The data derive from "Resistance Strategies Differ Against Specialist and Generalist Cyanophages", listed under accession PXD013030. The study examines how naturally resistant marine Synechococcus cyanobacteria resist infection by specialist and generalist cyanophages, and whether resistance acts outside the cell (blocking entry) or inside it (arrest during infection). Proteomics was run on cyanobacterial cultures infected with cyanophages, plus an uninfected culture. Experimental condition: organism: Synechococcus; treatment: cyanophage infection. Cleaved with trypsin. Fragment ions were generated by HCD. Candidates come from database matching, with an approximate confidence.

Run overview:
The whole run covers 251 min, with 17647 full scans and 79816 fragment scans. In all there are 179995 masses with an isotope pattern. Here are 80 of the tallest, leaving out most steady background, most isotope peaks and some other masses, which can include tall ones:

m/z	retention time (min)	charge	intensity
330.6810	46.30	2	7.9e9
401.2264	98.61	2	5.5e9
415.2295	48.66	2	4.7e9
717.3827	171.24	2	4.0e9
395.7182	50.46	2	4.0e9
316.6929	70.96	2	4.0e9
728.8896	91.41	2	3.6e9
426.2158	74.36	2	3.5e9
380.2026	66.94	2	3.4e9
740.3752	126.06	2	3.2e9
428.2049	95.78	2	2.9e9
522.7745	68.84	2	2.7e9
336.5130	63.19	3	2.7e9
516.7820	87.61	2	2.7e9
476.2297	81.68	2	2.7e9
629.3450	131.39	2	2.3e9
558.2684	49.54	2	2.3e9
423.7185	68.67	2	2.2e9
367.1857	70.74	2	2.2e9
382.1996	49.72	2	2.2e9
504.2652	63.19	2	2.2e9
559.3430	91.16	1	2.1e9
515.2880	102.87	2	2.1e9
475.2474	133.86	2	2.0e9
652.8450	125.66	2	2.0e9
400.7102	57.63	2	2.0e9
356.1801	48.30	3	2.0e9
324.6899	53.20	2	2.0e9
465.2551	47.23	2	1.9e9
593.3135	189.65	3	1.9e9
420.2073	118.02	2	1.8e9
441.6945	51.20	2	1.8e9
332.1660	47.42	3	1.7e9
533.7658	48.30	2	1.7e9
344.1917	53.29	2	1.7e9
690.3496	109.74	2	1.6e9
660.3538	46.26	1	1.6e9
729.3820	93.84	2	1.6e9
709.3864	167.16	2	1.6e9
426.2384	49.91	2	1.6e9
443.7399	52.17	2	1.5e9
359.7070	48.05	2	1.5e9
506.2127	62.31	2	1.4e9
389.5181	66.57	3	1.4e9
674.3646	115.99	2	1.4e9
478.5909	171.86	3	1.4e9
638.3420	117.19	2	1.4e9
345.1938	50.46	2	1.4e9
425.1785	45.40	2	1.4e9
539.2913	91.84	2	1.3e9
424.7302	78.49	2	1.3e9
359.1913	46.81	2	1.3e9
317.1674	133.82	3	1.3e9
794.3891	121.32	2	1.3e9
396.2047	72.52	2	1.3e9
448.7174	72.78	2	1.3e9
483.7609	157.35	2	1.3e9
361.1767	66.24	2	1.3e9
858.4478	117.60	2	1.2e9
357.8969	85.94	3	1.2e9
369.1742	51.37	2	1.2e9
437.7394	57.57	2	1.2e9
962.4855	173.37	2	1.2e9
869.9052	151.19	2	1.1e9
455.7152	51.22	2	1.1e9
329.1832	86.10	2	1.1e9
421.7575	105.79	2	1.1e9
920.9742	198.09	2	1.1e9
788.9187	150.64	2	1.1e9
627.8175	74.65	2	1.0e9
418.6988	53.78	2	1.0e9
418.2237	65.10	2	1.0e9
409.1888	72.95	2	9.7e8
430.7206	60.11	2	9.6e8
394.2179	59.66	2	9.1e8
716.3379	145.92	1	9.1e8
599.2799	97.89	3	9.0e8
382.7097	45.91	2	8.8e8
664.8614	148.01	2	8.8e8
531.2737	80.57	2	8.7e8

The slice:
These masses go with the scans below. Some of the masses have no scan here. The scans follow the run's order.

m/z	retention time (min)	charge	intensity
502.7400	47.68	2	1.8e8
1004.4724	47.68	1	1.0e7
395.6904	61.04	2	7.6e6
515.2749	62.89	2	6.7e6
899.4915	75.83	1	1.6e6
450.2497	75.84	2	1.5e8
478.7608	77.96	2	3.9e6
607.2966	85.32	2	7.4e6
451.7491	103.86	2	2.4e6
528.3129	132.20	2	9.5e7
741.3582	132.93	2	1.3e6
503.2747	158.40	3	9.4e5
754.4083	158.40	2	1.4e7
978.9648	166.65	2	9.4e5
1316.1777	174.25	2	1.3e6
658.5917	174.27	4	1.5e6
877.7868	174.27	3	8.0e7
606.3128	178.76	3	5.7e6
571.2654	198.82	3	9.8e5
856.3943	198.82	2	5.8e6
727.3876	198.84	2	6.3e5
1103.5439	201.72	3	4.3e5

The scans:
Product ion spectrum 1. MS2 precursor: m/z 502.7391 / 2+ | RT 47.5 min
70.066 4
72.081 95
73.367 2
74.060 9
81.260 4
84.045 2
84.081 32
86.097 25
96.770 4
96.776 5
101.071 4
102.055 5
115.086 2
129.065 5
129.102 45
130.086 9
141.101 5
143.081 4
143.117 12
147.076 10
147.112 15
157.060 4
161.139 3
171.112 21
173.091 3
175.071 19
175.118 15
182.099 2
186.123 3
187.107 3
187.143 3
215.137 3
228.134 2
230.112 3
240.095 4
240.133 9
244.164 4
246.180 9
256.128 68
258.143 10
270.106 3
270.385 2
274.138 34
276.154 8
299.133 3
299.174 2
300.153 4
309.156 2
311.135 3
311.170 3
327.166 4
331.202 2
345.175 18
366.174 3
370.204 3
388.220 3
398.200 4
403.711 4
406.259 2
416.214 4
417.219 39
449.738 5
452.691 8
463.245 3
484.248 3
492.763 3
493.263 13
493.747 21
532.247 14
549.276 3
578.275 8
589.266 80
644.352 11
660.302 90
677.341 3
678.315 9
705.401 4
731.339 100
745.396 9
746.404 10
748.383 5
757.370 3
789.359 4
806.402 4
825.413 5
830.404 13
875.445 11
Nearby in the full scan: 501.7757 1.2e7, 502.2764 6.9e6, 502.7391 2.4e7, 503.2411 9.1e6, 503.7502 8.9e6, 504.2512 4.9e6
Best match: SSVAAGDGANR
Match confidence: secure
Assigned peaks:
72.081: imm. V
101.071: AG-CO internal
115.086: AA-CO internal
129.065: AG internal
143.081: AA internal
143.117: VA-CO internal
147.076: a2
157.060: b2-H2O
171.112: VA internal
175.071: b2
175.118: y1
187.107: SV internal
240.133: SVA-H2O internal
256.128: b3-H2O
258.143: SVA internal
274.138: b3
327.166: b4-H2O
345.175: b4
366.174: y8²⁺
388.220: a5
398.200: b5-H2O
416.214: b5
417.219: y4
532.247: y5
589.266: y6
660.302: y7
731.339: y8
830.404: y9

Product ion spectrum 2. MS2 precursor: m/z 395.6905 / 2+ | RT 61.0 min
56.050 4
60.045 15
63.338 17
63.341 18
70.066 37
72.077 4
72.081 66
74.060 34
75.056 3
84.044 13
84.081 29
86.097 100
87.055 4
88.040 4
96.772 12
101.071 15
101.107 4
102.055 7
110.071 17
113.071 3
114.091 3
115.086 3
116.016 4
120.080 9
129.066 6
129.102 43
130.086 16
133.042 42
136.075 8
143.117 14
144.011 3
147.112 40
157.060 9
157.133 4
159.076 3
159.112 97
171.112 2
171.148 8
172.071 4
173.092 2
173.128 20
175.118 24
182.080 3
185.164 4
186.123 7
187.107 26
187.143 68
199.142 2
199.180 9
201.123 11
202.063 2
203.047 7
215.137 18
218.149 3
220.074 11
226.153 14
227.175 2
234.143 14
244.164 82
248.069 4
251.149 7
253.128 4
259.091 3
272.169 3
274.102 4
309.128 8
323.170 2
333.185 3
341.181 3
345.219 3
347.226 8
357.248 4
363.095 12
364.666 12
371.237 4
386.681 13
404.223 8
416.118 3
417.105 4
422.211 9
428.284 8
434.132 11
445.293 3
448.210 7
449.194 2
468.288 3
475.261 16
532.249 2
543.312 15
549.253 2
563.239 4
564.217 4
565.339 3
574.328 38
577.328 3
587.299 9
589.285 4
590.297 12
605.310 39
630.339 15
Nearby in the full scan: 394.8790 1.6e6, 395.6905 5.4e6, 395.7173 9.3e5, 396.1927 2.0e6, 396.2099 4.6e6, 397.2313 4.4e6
Best match: C[Carbamidomethyl]SDALPK
Match confidence: secure
Assigned peaks:
60.045: imm. S
70.066: imm. P
84.081: imm. K-NH3
86.097: imm. L/I
88.040: imm. D
101.107: imm. K
129.102: y1-H2O
130.086: y1-NH3
133.042: a1
147.112: y1
220.074: a2
226.153: y2-H2O
244.164: y2
248.069: b2
274.102: SDA internal
357.248: y3
363.095: b3
386.681: precursor-H2O²⁺
416.118: b4-H2O
428.284: y4
434.132: b4
543.312: y5
630.339: y6

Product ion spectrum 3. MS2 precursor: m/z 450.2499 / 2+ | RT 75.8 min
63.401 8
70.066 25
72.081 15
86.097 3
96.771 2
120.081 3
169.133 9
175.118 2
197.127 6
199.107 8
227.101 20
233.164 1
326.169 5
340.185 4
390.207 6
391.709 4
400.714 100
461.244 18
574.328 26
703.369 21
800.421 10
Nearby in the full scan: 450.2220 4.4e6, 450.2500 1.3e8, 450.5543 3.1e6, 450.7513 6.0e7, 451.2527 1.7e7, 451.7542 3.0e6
Best match: VPEIASQR
Match confidence: secure
Assigned peaks:
70.066: imm. P
72.081: imm. V
86.097: imm. L/I
169.133: a2
175.118: y1
197.127: b2
199.107: PE-CO internal
227.101: PE internal
326.169: b3
340.185: PEI internal
390.207: y3
391.709: y7-H2O²⁺
400.714: y7²⁺
461.244: y4
574.328: y5
703.369: y6
800.421: y7

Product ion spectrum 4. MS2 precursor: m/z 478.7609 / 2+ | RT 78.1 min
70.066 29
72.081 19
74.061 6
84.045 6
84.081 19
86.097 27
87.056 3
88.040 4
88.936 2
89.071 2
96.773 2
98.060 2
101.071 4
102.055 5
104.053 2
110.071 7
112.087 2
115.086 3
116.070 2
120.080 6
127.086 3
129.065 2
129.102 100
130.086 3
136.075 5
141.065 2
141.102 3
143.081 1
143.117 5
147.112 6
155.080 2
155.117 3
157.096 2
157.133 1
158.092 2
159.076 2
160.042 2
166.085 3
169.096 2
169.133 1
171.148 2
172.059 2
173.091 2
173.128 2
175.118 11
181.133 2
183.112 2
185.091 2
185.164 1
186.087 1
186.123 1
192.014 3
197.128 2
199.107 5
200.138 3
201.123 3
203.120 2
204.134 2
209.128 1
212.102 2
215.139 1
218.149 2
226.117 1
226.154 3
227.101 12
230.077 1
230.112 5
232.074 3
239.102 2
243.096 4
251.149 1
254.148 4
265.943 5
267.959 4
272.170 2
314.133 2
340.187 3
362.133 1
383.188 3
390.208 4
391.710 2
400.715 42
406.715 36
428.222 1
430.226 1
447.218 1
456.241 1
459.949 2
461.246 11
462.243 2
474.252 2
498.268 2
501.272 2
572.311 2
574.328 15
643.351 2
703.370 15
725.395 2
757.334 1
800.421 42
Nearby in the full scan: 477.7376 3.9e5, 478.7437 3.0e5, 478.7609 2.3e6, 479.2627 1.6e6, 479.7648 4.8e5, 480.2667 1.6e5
Compared with scan 3, the neutral mass is about 57.02 Da heavier. Recurring here: scan 3's y1, y3, y4, y5, y6, y7 and y7²⁺. Shifted by that mass: scan 3's b2 to 254.148, b3 to 383.188.
Best match: [Carbamidomethyl]-VPEIASQR
Match confidence: probable
Assigned peaks:
70.066: imm. P
72.081: imm. V
84.045: imm. E-H2O
86.097: imm. L/I
101.071: imm. Q
102.055: imm. E
112.087: imm. R-NH3
129.102: a1
141.065: AS-H2O internal
157.096: b1
158.092: y1-NH3
159.076: AS internal
175.118: y1
199.107: PE-CO internal
226.154: a2
227.101: PE internal
254.148: b2
340.187: PEI internal
383.188: b3
390.208: y3
391.710: y7-H2O²⁺
400.715: y7²⁺
461.246: y4
574.328: y5
703.370: y6
800.421: y7

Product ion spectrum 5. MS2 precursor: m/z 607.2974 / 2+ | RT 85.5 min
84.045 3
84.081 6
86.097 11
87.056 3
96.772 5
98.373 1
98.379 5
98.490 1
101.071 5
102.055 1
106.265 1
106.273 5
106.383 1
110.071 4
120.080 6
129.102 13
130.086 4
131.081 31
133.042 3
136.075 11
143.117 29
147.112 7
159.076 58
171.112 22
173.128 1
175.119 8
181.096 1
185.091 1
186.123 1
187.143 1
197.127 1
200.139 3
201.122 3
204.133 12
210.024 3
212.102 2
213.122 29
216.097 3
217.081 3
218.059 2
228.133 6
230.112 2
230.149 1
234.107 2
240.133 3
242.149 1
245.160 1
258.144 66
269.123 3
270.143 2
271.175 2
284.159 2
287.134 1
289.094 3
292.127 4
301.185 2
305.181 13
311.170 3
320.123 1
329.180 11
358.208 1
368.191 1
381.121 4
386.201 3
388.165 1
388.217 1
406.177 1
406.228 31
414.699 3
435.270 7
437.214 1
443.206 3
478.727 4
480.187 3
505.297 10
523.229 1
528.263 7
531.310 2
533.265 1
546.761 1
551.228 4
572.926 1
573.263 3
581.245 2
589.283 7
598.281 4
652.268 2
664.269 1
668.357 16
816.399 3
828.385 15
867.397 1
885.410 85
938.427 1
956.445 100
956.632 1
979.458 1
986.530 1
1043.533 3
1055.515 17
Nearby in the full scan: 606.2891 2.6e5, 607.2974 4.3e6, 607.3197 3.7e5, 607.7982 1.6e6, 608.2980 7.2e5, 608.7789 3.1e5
Best match: SAVAGC[Carbamidomethyl]YVTTGK
Match confidence: secure
Assigned peaks:
84.081: imm. K-NH3
129.102: y1-H2O
130.086: y1-NH3
131.081: a2
133.042: imm. C(cam)
136.075: imm. Y
143.117: AV-CO internal
147.112: y1
159.076: b2
171.112: AV internal
173.128: VT-CO internal
186.123: y2-H2O
201.122: VT internal
204.133: y2
218.059: GC[Carbamidomethyl] internal
228.133: VAG internal
230.149: a3
240.133: b3-H2O
242.149: AVA internal
258.144: b3
289.094: AGC[Carbamidomethyl] internal
301.185: a4
305.181: y3
311.170: b4-H2O
329.180: b4
358.208: a5
368.191: b5-H2O
381.121: GC[Carbamidomethyl]Y internal
386.201: b5
388.165: VAGC[Carbamidomethyl] internal
388.217: y4-H2O
406.228: y4
414.699: y7²⁺
443.206: y8²⁺
478.727: y9²⁺
480.187: GC[Carbamidomethyl]YV internal
505.297: y5
528.263: y10²⁺
668.357: y6
828.385: y7
867.397: y8-H2O
885.410: y8
956.445: y9
1055.515: y10

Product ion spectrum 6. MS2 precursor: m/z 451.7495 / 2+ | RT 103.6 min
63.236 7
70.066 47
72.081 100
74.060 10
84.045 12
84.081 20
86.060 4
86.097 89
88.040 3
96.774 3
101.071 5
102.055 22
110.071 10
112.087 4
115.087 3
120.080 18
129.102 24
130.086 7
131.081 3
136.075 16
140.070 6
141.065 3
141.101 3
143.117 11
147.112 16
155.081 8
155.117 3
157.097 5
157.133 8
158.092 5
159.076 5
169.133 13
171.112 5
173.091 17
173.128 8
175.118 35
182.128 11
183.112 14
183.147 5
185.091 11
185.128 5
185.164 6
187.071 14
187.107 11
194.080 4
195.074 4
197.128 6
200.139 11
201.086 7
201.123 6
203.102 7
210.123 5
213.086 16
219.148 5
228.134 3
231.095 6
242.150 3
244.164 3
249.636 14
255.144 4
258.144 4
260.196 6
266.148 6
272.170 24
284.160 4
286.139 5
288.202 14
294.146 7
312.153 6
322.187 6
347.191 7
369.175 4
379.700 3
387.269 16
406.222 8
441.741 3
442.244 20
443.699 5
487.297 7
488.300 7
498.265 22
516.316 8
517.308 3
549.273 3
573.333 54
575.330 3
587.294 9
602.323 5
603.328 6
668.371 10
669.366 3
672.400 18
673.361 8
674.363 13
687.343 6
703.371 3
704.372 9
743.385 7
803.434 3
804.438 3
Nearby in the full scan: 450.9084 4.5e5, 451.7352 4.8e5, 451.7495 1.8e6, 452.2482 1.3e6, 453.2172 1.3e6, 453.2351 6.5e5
Best match: ETVGEVLR
Match confidence: secure
Assigned peaks:
72.081: imm. V
74.060: imm. T
84.045: imm. E-H2O
86.097: imm. L/I
102.055: a1
112.087: imm. R-NH3
158.092: y1-NH3
175.118: y1
203.102: a2
213.086: b2-H2O
231.095: b2
258.144: TVG internal
286.139: VGE internal
288.202: y2
312.153: b3-H2O
369.175: b4-H2O
387.269: y3
516.316: y4
573.333: y5
672.400: y6

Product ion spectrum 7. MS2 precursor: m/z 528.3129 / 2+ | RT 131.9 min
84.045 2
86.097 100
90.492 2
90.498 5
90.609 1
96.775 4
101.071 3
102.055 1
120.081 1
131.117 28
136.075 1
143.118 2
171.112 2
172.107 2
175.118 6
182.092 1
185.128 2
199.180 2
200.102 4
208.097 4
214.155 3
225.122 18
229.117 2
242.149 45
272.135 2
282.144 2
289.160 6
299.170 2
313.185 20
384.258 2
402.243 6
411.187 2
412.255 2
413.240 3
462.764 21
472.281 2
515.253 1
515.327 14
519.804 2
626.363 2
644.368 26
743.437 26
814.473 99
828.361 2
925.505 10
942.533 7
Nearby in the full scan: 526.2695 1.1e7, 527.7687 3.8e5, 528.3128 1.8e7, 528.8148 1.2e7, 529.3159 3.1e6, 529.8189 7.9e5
Best match: IQAVELINR
Match confidence: secure
Assigned peaks:
84.045: imm. E-H2O
86.097: imm. L/I
101.071: imm. Q
102.055: imm. E
143.118: AV-CO internal
171.112: AV internal
172.107: QA-CO internal
175.118: y1
200.102: QA internal
214.155: a2
225.122: b2-NH3
229.117: VE internal
242.149: b2
272.135: y2-NH3
289.160: y2
299.170: QAV internal
313.185: b3
384.258: a4
402.243: y3
412.255: b4
413.240: AVEL internal
462.764: y8-H2O²⁺
515.327: y4
626.363: y5-H2O
644.368: y5
743.437: y6
814.473: y7
925.505: y8-NH3
942.533: y8

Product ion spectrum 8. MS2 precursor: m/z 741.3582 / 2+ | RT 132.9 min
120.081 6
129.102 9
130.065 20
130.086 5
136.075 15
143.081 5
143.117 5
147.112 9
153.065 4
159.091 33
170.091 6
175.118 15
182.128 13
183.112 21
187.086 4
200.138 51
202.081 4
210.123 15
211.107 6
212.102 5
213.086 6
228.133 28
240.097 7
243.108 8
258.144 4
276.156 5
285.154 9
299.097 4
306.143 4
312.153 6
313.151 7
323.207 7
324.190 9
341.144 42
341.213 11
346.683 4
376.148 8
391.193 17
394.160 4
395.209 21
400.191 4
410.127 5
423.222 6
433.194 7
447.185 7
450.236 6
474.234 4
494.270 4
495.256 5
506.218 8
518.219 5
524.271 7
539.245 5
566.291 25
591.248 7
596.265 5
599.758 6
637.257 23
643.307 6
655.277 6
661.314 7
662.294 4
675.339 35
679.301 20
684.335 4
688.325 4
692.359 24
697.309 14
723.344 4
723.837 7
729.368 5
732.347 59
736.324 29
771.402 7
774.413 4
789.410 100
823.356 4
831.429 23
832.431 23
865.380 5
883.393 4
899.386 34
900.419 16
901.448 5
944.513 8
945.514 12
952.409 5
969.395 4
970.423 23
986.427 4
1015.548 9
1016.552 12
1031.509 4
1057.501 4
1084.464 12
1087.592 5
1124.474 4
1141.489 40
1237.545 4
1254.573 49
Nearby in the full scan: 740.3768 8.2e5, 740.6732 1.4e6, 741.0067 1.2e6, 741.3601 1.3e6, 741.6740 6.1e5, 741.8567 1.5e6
Best match: QVLGNAYVMDSER
Match confidence: secure
Assigned peaks:
136.075: imm. Y
175.118: y1
200.138: a2
210.123: b2-H2O
211.107: b2-NH3
228.133: b2
243.108: GNA internal
285.154: LGN internal
323.207: b3-H2O
324.190: b3-NH3
341.213: b3
391.193: y3
494.270: b5-H2O
495.256: b5-NH3
506.218: y4
566.291: b6-NH3
637.257: y5
732.347: precursor-H2O²⁺
736.324: y6
899.386: y7
952.409: y8-H2O
970.423: y8
1084.464: y9
1141.489: y10
1237.545: y11-NH3
1254.573: y11

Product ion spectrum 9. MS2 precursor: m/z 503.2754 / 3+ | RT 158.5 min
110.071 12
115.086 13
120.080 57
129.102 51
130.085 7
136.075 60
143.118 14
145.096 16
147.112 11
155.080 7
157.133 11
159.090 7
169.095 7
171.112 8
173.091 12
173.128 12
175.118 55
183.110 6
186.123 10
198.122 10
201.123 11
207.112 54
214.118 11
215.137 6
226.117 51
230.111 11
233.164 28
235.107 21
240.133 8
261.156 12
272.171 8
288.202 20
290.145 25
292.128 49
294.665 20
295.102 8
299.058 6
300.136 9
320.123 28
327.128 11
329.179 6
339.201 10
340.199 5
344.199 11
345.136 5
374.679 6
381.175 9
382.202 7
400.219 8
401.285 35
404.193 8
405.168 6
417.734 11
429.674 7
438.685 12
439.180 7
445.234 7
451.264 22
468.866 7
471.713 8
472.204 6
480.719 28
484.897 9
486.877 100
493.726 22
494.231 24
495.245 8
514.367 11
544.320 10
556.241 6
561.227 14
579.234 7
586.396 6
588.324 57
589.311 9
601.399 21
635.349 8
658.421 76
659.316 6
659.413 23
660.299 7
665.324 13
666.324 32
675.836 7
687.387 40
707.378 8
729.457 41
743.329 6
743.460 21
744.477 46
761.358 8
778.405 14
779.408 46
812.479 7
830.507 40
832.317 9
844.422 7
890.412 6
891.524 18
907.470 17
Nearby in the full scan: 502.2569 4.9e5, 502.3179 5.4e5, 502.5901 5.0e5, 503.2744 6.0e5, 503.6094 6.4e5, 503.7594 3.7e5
Best match: AYGGETVTAGSILIR
Match confidence: secure
Assigned peaks:
136.075: imm. Y
175.118: y1
207.112: a2
230.111: TAG internal
235.107: b2
288.202: y2
292.128: b3
329.179: VTAG internal
345.136: GGET internal
401.285: y3
514.367: y4
561.227: b6-H2O
579.234: b6
601.399: y5
658.421: y6
660.299: b7-H2O
729.457: y7
830.507: y8

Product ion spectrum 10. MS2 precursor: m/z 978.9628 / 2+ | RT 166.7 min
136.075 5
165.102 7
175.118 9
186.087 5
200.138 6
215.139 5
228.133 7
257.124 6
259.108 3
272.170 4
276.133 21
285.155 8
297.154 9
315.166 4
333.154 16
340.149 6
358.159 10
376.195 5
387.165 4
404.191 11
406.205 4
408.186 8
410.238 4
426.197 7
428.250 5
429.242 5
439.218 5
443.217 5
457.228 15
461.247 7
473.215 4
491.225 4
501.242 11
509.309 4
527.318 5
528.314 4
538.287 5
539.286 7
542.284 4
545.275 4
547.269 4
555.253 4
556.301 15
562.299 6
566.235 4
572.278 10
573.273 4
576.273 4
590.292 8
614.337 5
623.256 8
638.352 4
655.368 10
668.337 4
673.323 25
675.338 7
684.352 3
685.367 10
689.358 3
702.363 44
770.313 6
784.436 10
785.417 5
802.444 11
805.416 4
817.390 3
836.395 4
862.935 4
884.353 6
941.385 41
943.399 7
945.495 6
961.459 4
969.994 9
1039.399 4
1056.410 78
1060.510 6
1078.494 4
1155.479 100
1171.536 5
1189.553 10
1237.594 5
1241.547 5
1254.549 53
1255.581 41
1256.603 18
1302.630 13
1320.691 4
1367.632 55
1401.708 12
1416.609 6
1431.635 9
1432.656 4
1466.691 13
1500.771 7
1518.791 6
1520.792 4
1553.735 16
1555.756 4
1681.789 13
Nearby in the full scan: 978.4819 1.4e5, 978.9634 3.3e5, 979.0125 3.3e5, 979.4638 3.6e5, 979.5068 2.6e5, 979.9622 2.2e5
Best match: FQGASVLVVN[Deamidated]GNFGC[Carbamidomethyl]GSSR
Match confidence: secure
Assigned peaks:
175.118: y1
186.087: QG internal
257.124: QGA internal
259.108: b2-NH3
276.133: b2
315.166: GASV internal
333.154: b3
376.195: a4
387.165: b4-NH3
404.191: b4
406.205: y4
473.215: b5-H2O
491.225: b5
562.299: a6
566.235: y5
572.278: b6-H2O
590.292: b6
623.256: y6
685.367: b7-H2O
770.313: y7
784.436: b8-H2O
785.417: b8-NH3
802.444: b8
884.353: y8
941.385: y9
1056.410: y10
1155.479: y11
1254.549: y12
1367.632: y13
1466.691: y14
1553.735: y15
1681.789: y17

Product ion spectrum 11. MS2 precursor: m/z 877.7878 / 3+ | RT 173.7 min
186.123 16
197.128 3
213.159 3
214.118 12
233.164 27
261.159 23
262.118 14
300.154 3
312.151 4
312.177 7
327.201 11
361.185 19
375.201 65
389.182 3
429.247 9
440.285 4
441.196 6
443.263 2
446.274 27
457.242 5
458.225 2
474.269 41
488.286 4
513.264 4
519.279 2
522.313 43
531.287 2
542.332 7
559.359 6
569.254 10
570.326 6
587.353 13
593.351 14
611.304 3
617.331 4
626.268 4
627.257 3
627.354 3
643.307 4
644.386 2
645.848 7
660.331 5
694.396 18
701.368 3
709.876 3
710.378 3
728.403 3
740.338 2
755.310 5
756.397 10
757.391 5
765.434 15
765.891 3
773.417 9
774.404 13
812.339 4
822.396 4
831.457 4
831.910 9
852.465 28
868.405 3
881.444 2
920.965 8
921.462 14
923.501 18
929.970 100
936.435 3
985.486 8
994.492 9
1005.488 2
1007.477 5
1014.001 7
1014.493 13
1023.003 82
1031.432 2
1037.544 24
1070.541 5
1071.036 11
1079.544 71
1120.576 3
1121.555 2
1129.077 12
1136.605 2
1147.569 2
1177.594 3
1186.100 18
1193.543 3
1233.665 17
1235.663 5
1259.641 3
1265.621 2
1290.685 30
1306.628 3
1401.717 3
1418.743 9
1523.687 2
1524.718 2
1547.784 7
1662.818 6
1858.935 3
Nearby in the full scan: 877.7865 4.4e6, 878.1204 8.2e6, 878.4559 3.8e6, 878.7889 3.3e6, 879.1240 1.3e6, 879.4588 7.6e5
Best match: IFNVLGEPVDEQGPVNASATAPIHR
Match confidence: secure
Assigned peaks:
186.123: NV-CO internal
197.128: PV internal
213.159: VL internal
214.118: NV internal
233.164: a2
261.159: b2
262.118: FN internal
300.154: LGE internal
312.177: y2
327.201: NVL internal
361.185: FNV internal
375.201: b3
441.196: EPVD internal
446.274: a4
457.242: b4-NH3
474.269: b4
519.279: y10²⁺
522.313: y4
559.359: a5
569.254: PVDEQ internal
570.326: b5-NH3
587.353: b5
593.351: y5
617.331: y12²⁺
645.848: y13²⁺
694.396: y6
701.368: y14-NH3²⁺
709.876: y14²⁺
710.378: y14²⁺ 13C
756.397: b7-NH3
765.434: y7
773.417: b7
774.404: y15²⁺
831.910: y16²⁺
852.465: y8
881.444: y17²⁺
920.965: y18-H2O²⁺
921.462: y18-NH3²⁺
923.501: y9
929.970: y18²⁺
985.486: y19-H2O²⁺
994.492: y19²⁺
1014.001: y20-H2O²⁺
1014.493: y20-NH3²⁺
1023.003: y20²⁺
1037.544: y10
1070.541: y21-H2O²⁺
1071.036: y21-NH3²⁺
1079.544: y21²⁺
1129.077: y22²⁺
1136.605: y11
1177.594: y23-NH3²⁺
1186.100: y23²⁺
1233.665: y12
1259.641: y24²⁺
1290.685: y13
1401.717: y14-NH3
1418.743: y14
1547.784: y15
1662.818: y16
1858.935: y18

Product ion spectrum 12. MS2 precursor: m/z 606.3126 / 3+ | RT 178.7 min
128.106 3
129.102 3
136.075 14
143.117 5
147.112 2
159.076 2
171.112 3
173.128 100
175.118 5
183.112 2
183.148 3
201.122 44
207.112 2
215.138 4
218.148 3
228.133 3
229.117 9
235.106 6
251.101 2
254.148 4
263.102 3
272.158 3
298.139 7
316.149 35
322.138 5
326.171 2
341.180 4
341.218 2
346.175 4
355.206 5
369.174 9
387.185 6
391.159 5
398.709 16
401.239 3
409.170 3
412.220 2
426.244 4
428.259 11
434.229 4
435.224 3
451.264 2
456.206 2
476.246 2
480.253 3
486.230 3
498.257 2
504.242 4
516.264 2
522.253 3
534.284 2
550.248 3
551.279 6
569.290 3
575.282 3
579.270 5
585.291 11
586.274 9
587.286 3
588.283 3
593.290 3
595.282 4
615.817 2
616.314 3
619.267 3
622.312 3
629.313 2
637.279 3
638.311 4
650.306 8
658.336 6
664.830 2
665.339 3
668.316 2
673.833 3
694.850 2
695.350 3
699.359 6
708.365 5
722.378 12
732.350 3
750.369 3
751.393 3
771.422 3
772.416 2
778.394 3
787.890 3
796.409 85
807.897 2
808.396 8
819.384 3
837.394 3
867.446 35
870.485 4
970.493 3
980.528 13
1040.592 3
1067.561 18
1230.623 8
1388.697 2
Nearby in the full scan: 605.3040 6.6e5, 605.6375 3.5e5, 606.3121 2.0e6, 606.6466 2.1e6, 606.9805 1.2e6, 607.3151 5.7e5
Best match: SLDISAYSLAPLC[Carbamidomethyl]AHAK
Match confidence: secure
Assigned peaks:
129.102: y1-H2O
136.075: imm. Y
147.112: y1
159.076: SA internal
173.128: a2
183.112: b2-H2O
201.122: b2
207.112: AY-CO internal
218.148: y2
229.117: LD internal
235.106: AY internal
251.101: YS internal
254.148: ISA-H2O internal
272.158: ISA internal
298.139: b3-H2O
316.149: b3
322.138: SAY internal
355.206: y3
387.185: DISA internal
398.709: y7²⁺
409.170: SAYS internal
426.244: y4
434.229: y8²⁺
435.224: ISAY internal
498.257: b5-H2O
516.264: b5
534.284: y10²⁺
569.290: b6-H2O
579.270: PLC[Carbamidomethyl]AH internal
586.274: y5
615.817: y11²⁺
616.314: y11²⁺ 13C
650.306: PLC[Carbamidomethyl]AHA internal
694.850: y13²⁺
695.350: y13²⁺ 13C
699.359: y6
732.350: b7-H2O
750.369: b7
751.393: y14²⁺
796.409: y7
819.384: b8-H2O
837.394: b8
867.446: y8
980.528: y9
1067.561: y10
1230.623: y11
1388.697: y13

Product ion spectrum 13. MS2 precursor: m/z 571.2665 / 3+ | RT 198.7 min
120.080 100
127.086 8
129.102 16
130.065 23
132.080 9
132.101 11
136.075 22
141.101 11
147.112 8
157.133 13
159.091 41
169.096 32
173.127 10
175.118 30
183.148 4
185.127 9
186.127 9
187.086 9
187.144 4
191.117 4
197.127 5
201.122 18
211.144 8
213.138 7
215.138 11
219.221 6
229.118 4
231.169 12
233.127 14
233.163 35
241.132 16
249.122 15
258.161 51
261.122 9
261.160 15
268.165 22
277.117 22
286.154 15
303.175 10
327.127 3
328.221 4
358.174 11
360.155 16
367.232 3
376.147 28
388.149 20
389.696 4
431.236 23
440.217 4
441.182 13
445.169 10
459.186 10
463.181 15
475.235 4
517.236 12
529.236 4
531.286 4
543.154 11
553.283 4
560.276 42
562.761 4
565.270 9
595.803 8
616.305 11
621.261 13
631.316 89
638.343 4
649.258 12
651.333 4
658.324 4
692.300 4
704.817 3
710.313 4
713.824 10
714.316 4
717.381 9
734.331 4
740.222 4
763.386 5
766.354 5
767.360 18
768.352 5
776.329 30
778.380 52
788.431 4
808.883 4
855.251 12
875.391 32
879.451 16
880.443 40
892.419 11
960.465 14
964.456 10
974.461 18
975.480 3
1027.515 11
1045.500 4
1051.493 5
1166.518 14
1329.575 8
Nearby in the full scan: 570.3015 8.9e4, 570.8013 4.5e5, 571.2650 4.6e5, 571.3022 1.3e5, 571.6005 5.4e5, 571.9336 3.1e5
Best match: WVPYDSWFAEQQR
Match confidence: secure
Assigned peaks:
120.080: imm. F
136.075: imm. Y
159.091: imm. W
175.118: y1
258.161: a2
286.154: b2
303.175: y2
376.147: PYD internal
389.696: y6²⁺
431.236: y3
463.181: PYDS internal
517.236: y8-H2O²⁺
560.276: y4
565.270: precursor-H2O³⁺
631.316: y5
649.258: PYDSW internal
704.817: y11-H2O²⁺
713.824: y11²⁺
778.380: y6
964.456: y7
1051.493: y8
1166.518: y9
1329.575: y10

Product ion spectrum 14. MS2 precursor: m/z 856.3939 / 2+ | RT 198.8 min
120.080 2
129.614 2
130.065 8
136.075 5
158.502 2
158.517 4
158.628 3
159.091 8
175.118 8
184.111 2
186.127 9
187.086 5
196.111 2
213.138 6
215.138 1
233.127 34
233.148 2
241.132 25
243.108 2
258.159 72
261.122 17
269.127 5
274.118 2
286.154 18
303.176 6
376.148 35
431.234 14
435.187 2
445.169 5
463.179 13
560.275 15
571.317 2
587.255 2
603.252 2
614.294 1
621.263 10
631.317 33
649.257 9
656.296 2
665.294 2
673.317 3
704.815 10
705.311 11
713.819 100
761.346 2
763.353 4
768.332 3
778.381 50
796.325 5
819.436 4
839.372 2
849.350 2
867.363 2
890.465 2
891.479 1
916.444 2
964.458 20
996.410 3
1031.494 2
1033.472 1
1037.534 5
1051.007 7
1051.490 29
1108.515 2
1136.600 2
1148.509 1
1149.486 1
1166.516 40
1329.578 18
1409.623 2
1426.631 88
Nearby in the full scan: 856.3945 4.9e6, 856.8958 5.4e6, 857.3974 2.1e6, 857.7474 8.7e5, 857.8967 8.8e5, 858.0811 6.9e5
Same neutral mass as scan 13, in a different charge state and at about the same time. The peaks in common include that scan's y4, y5, y6, y7, y8, y9, y10 and y11²⁺.
Best match: WVPYDSWFAEQQR
Match confidence: secure
Assigned peaks:
120.080: imm. F
136.075: imm. Y
159.091: imm. W
175.118: y1
233.127: PY-CO internal
258.159: a2
261.122: PY internal
274.118: SW internal
286.154: b2
303.176: y2
376.148: PYD internal
431.234: y3
463.179: PYDS internal
560.275: y4
631.317: y5
649.257: PYDSW internal
665.294: y10²⁺
704.815: y11-H2O²⁺
705.311: y11-NH3²⁺
713.819: y11²⁺
763.353: y12²⁺
778.381: y6
796.325: PYDSWF internal
964.458: y7
1033.472: y8-H2O
1051.490: y8
1148.509: y9-H2O
1149.486: y9-NH3
1166.516: y9
1329.578: y10
1426.631: y11

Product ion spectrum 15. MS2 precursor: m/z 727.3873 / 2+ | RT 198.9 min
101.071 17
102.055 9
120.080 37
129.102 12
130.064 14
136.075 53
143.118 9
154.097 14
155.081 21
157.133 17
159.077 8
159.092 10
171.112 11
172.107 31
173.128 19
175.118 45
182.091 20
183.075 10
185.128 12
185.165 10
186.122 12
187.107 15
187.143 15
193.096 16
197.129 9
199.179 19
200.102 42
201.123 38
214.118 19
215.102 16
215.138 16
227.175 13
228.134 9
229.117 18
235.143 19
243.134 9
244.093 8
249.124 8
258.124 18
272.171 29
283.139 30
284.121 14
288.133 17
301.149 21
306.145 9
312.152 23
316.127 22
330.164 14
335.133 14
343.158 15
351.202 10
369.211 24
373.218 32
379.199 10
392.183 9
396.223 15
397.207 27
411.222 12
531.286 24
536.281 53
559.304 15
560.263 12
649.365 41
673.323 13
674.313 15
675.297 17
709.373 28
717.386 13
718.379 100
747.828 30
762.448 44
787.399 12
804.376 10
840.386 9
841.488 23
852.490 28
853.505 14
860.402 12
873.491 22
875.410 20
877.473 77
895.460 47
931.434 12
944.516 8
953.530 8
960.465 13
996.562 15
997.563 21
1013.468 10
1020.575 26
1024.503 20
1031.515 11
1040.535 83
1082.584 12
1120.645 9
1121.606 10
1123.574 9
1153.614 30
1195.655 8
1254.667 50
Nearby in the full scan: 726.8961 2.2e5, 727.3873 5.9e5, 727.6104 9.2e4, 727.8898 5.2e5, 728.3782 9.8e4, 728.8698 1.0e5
Best match: QATLYDLIYTPR
Match confidence: secure
Assigned peaks:
101.071: a1
136.075: imm. Y
172.107: a2
175.118: y1
182.091: b2-H2O
183.075: b2-NH3
187.143: TL-CO internal
197.129: TL-H2O internal
199.179: LI-CO internal
200.102: b2
201.123: DL-CO internal
215.138: TL internal
227.175: LI internal
229.117: DL internal
272.171: y2
283.139: b3-H2O
284.121: b3-NH3
301.149: b3
373.218: y3
392.183: LYD internal
396.223: b4-H2O
397.207: b4-NH3
536.281: y4
649.365: y5
674.313: b6-H2O
675.297: b6-NH3
718.379: precursor-H2O²⁺
762.448: y6
787.399: b7-H2O
877.473: y7
1040.535: y8
1153.614: y9
1254.667: y10

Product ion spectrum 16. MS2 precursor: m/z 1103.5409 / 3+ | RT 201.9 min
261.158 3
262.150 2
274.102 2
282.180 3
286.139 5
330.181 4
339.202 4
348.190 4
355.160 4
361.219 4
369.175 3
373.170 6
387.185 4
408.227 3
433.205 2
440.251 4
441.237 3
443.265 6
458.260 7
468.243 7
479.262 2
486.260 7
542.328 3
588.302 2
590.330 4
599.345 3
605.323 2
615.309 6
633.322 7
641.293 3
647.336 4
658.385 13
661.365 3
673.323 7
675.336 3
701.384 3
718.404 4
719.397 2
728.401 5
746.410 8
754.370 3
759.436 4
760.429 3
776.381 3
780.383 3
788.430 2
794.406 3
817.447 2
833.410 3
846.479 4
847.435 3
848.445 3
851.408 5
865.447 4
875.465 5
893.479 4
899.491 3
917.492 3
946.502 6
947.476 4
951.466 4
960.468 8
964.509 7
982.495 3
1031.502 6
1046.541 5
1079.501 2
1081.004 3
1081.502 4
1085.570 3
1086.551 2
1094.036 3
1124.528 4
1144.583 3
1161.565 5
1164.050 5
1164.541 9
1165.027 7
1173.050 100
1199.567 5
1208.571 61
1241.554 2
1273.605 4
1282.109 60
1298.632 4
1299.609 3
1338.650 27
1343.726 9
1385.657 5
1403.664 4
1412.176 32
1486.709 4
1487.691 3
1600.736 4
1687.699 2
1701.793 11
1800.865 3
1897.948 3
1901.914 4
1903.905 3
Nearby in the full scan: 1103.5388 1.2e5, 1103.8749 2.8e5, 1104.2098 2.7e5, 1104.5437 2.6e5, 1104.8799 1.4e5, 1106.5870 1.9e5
Best match: VGESIFLFAPSC[Carbamidomethyl]VTVTNTSHDEASTPTVVSR
Match confidence: secure
Assigned peaks:
261.158: IF internal
262.150: y2
274.102: GES internal
286.139: b3
330.181: SIF-H2O internal
348.190: SIF internal
355.160: b4-H2O
361.219: y3
373.170: b4
387.185: GESI internal
408.227: FLF internal
443.265: y4-NH3
458.260: a5
468.243: b5-H2O
479.262: FLFA internal
486.260: b5
605.323: a6
615.309: b6-H2O
633.322: b6
658.385: y6
728.401: b7-H2O
746.410: b7
759.436: y7
846.479: y8
851.408: y16²⁺
875.465: b8-H2O
893.479: b8
899.491: y9-H2O
917.492: y9
946.502: b9-H2O
951.466: y18²⁺
964.509: b9
1046.541: y10
1081.004: y20²⁺
1081.502: y20²⁺ 13C
1124.528: y21²⁺
1161.565: y11
1164.050: y22-H2O²⁺
1164.541: y22-NH3²⁺
1173.050: y22²⁺
1199.567: y23-H2O²⁺
1208.571: y23²⁺
1273.605: y24-NH3²⁺
1282.109: y24²⁺
1298.632: y12
1338.650: y25²⁺
1385.657: y13
1403.664: y26-NH3²⁺
1412.176: y26²⁺
1486.709: y14
1600.736: y15
1701.793: y16
1800.865: y17
1901.914: y18

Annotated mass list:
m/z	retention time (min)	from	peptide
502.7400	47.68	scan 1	SSVAAGDGANR
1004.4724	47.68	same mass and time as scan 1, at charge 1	SSVAAGDGANR
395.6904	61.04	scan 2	C[Carbamidomethyl]SDALPK
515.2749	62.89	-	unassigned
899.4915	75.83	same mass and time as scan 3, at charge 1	VPEIASQR
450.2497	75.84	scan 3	VPEIASQR
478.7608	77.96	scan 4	[Carbamidomethyl]-VPEIASQR
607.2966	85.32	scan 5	SAVAGC[Carbamidomethyl]YVTTGK
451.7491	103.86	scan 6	ETVGEVLR
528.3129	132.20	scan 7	IQAVELINR
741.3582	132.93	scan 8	QVLGNAYVMDSER
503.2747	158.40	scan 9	AYGGETVTAGSILIR
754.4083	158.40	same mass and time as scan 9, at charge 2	AYGGETVTAGSILIR
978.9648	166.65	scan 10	FQGASVLVVN[Deamidated]GNFGC[Carbamidomethyl]GSSR
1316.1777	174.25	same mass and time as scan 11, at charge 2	IFNVLGEPVDEQGPVNASATAPIHR
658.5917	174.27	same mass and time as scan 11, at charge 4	IFNVLGEPVDEQGPVNASATAPIHR
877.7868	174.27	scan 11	IFNVLGEPVDEQGPVNASATAPIHR
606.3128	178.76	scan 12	SLDISAYSLAPLC[Carbamidomethyl]AHAK
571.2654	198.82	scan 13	WVPYDSWFAEQQR
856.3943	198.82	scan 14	WVPYDSWFAEQQR
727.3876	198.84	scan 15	QATLYDLIYTPR
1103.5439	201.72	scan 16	VGESIFLFAPSC[Carbamidomethyl]VTVTNTSHDEASTPTVVSR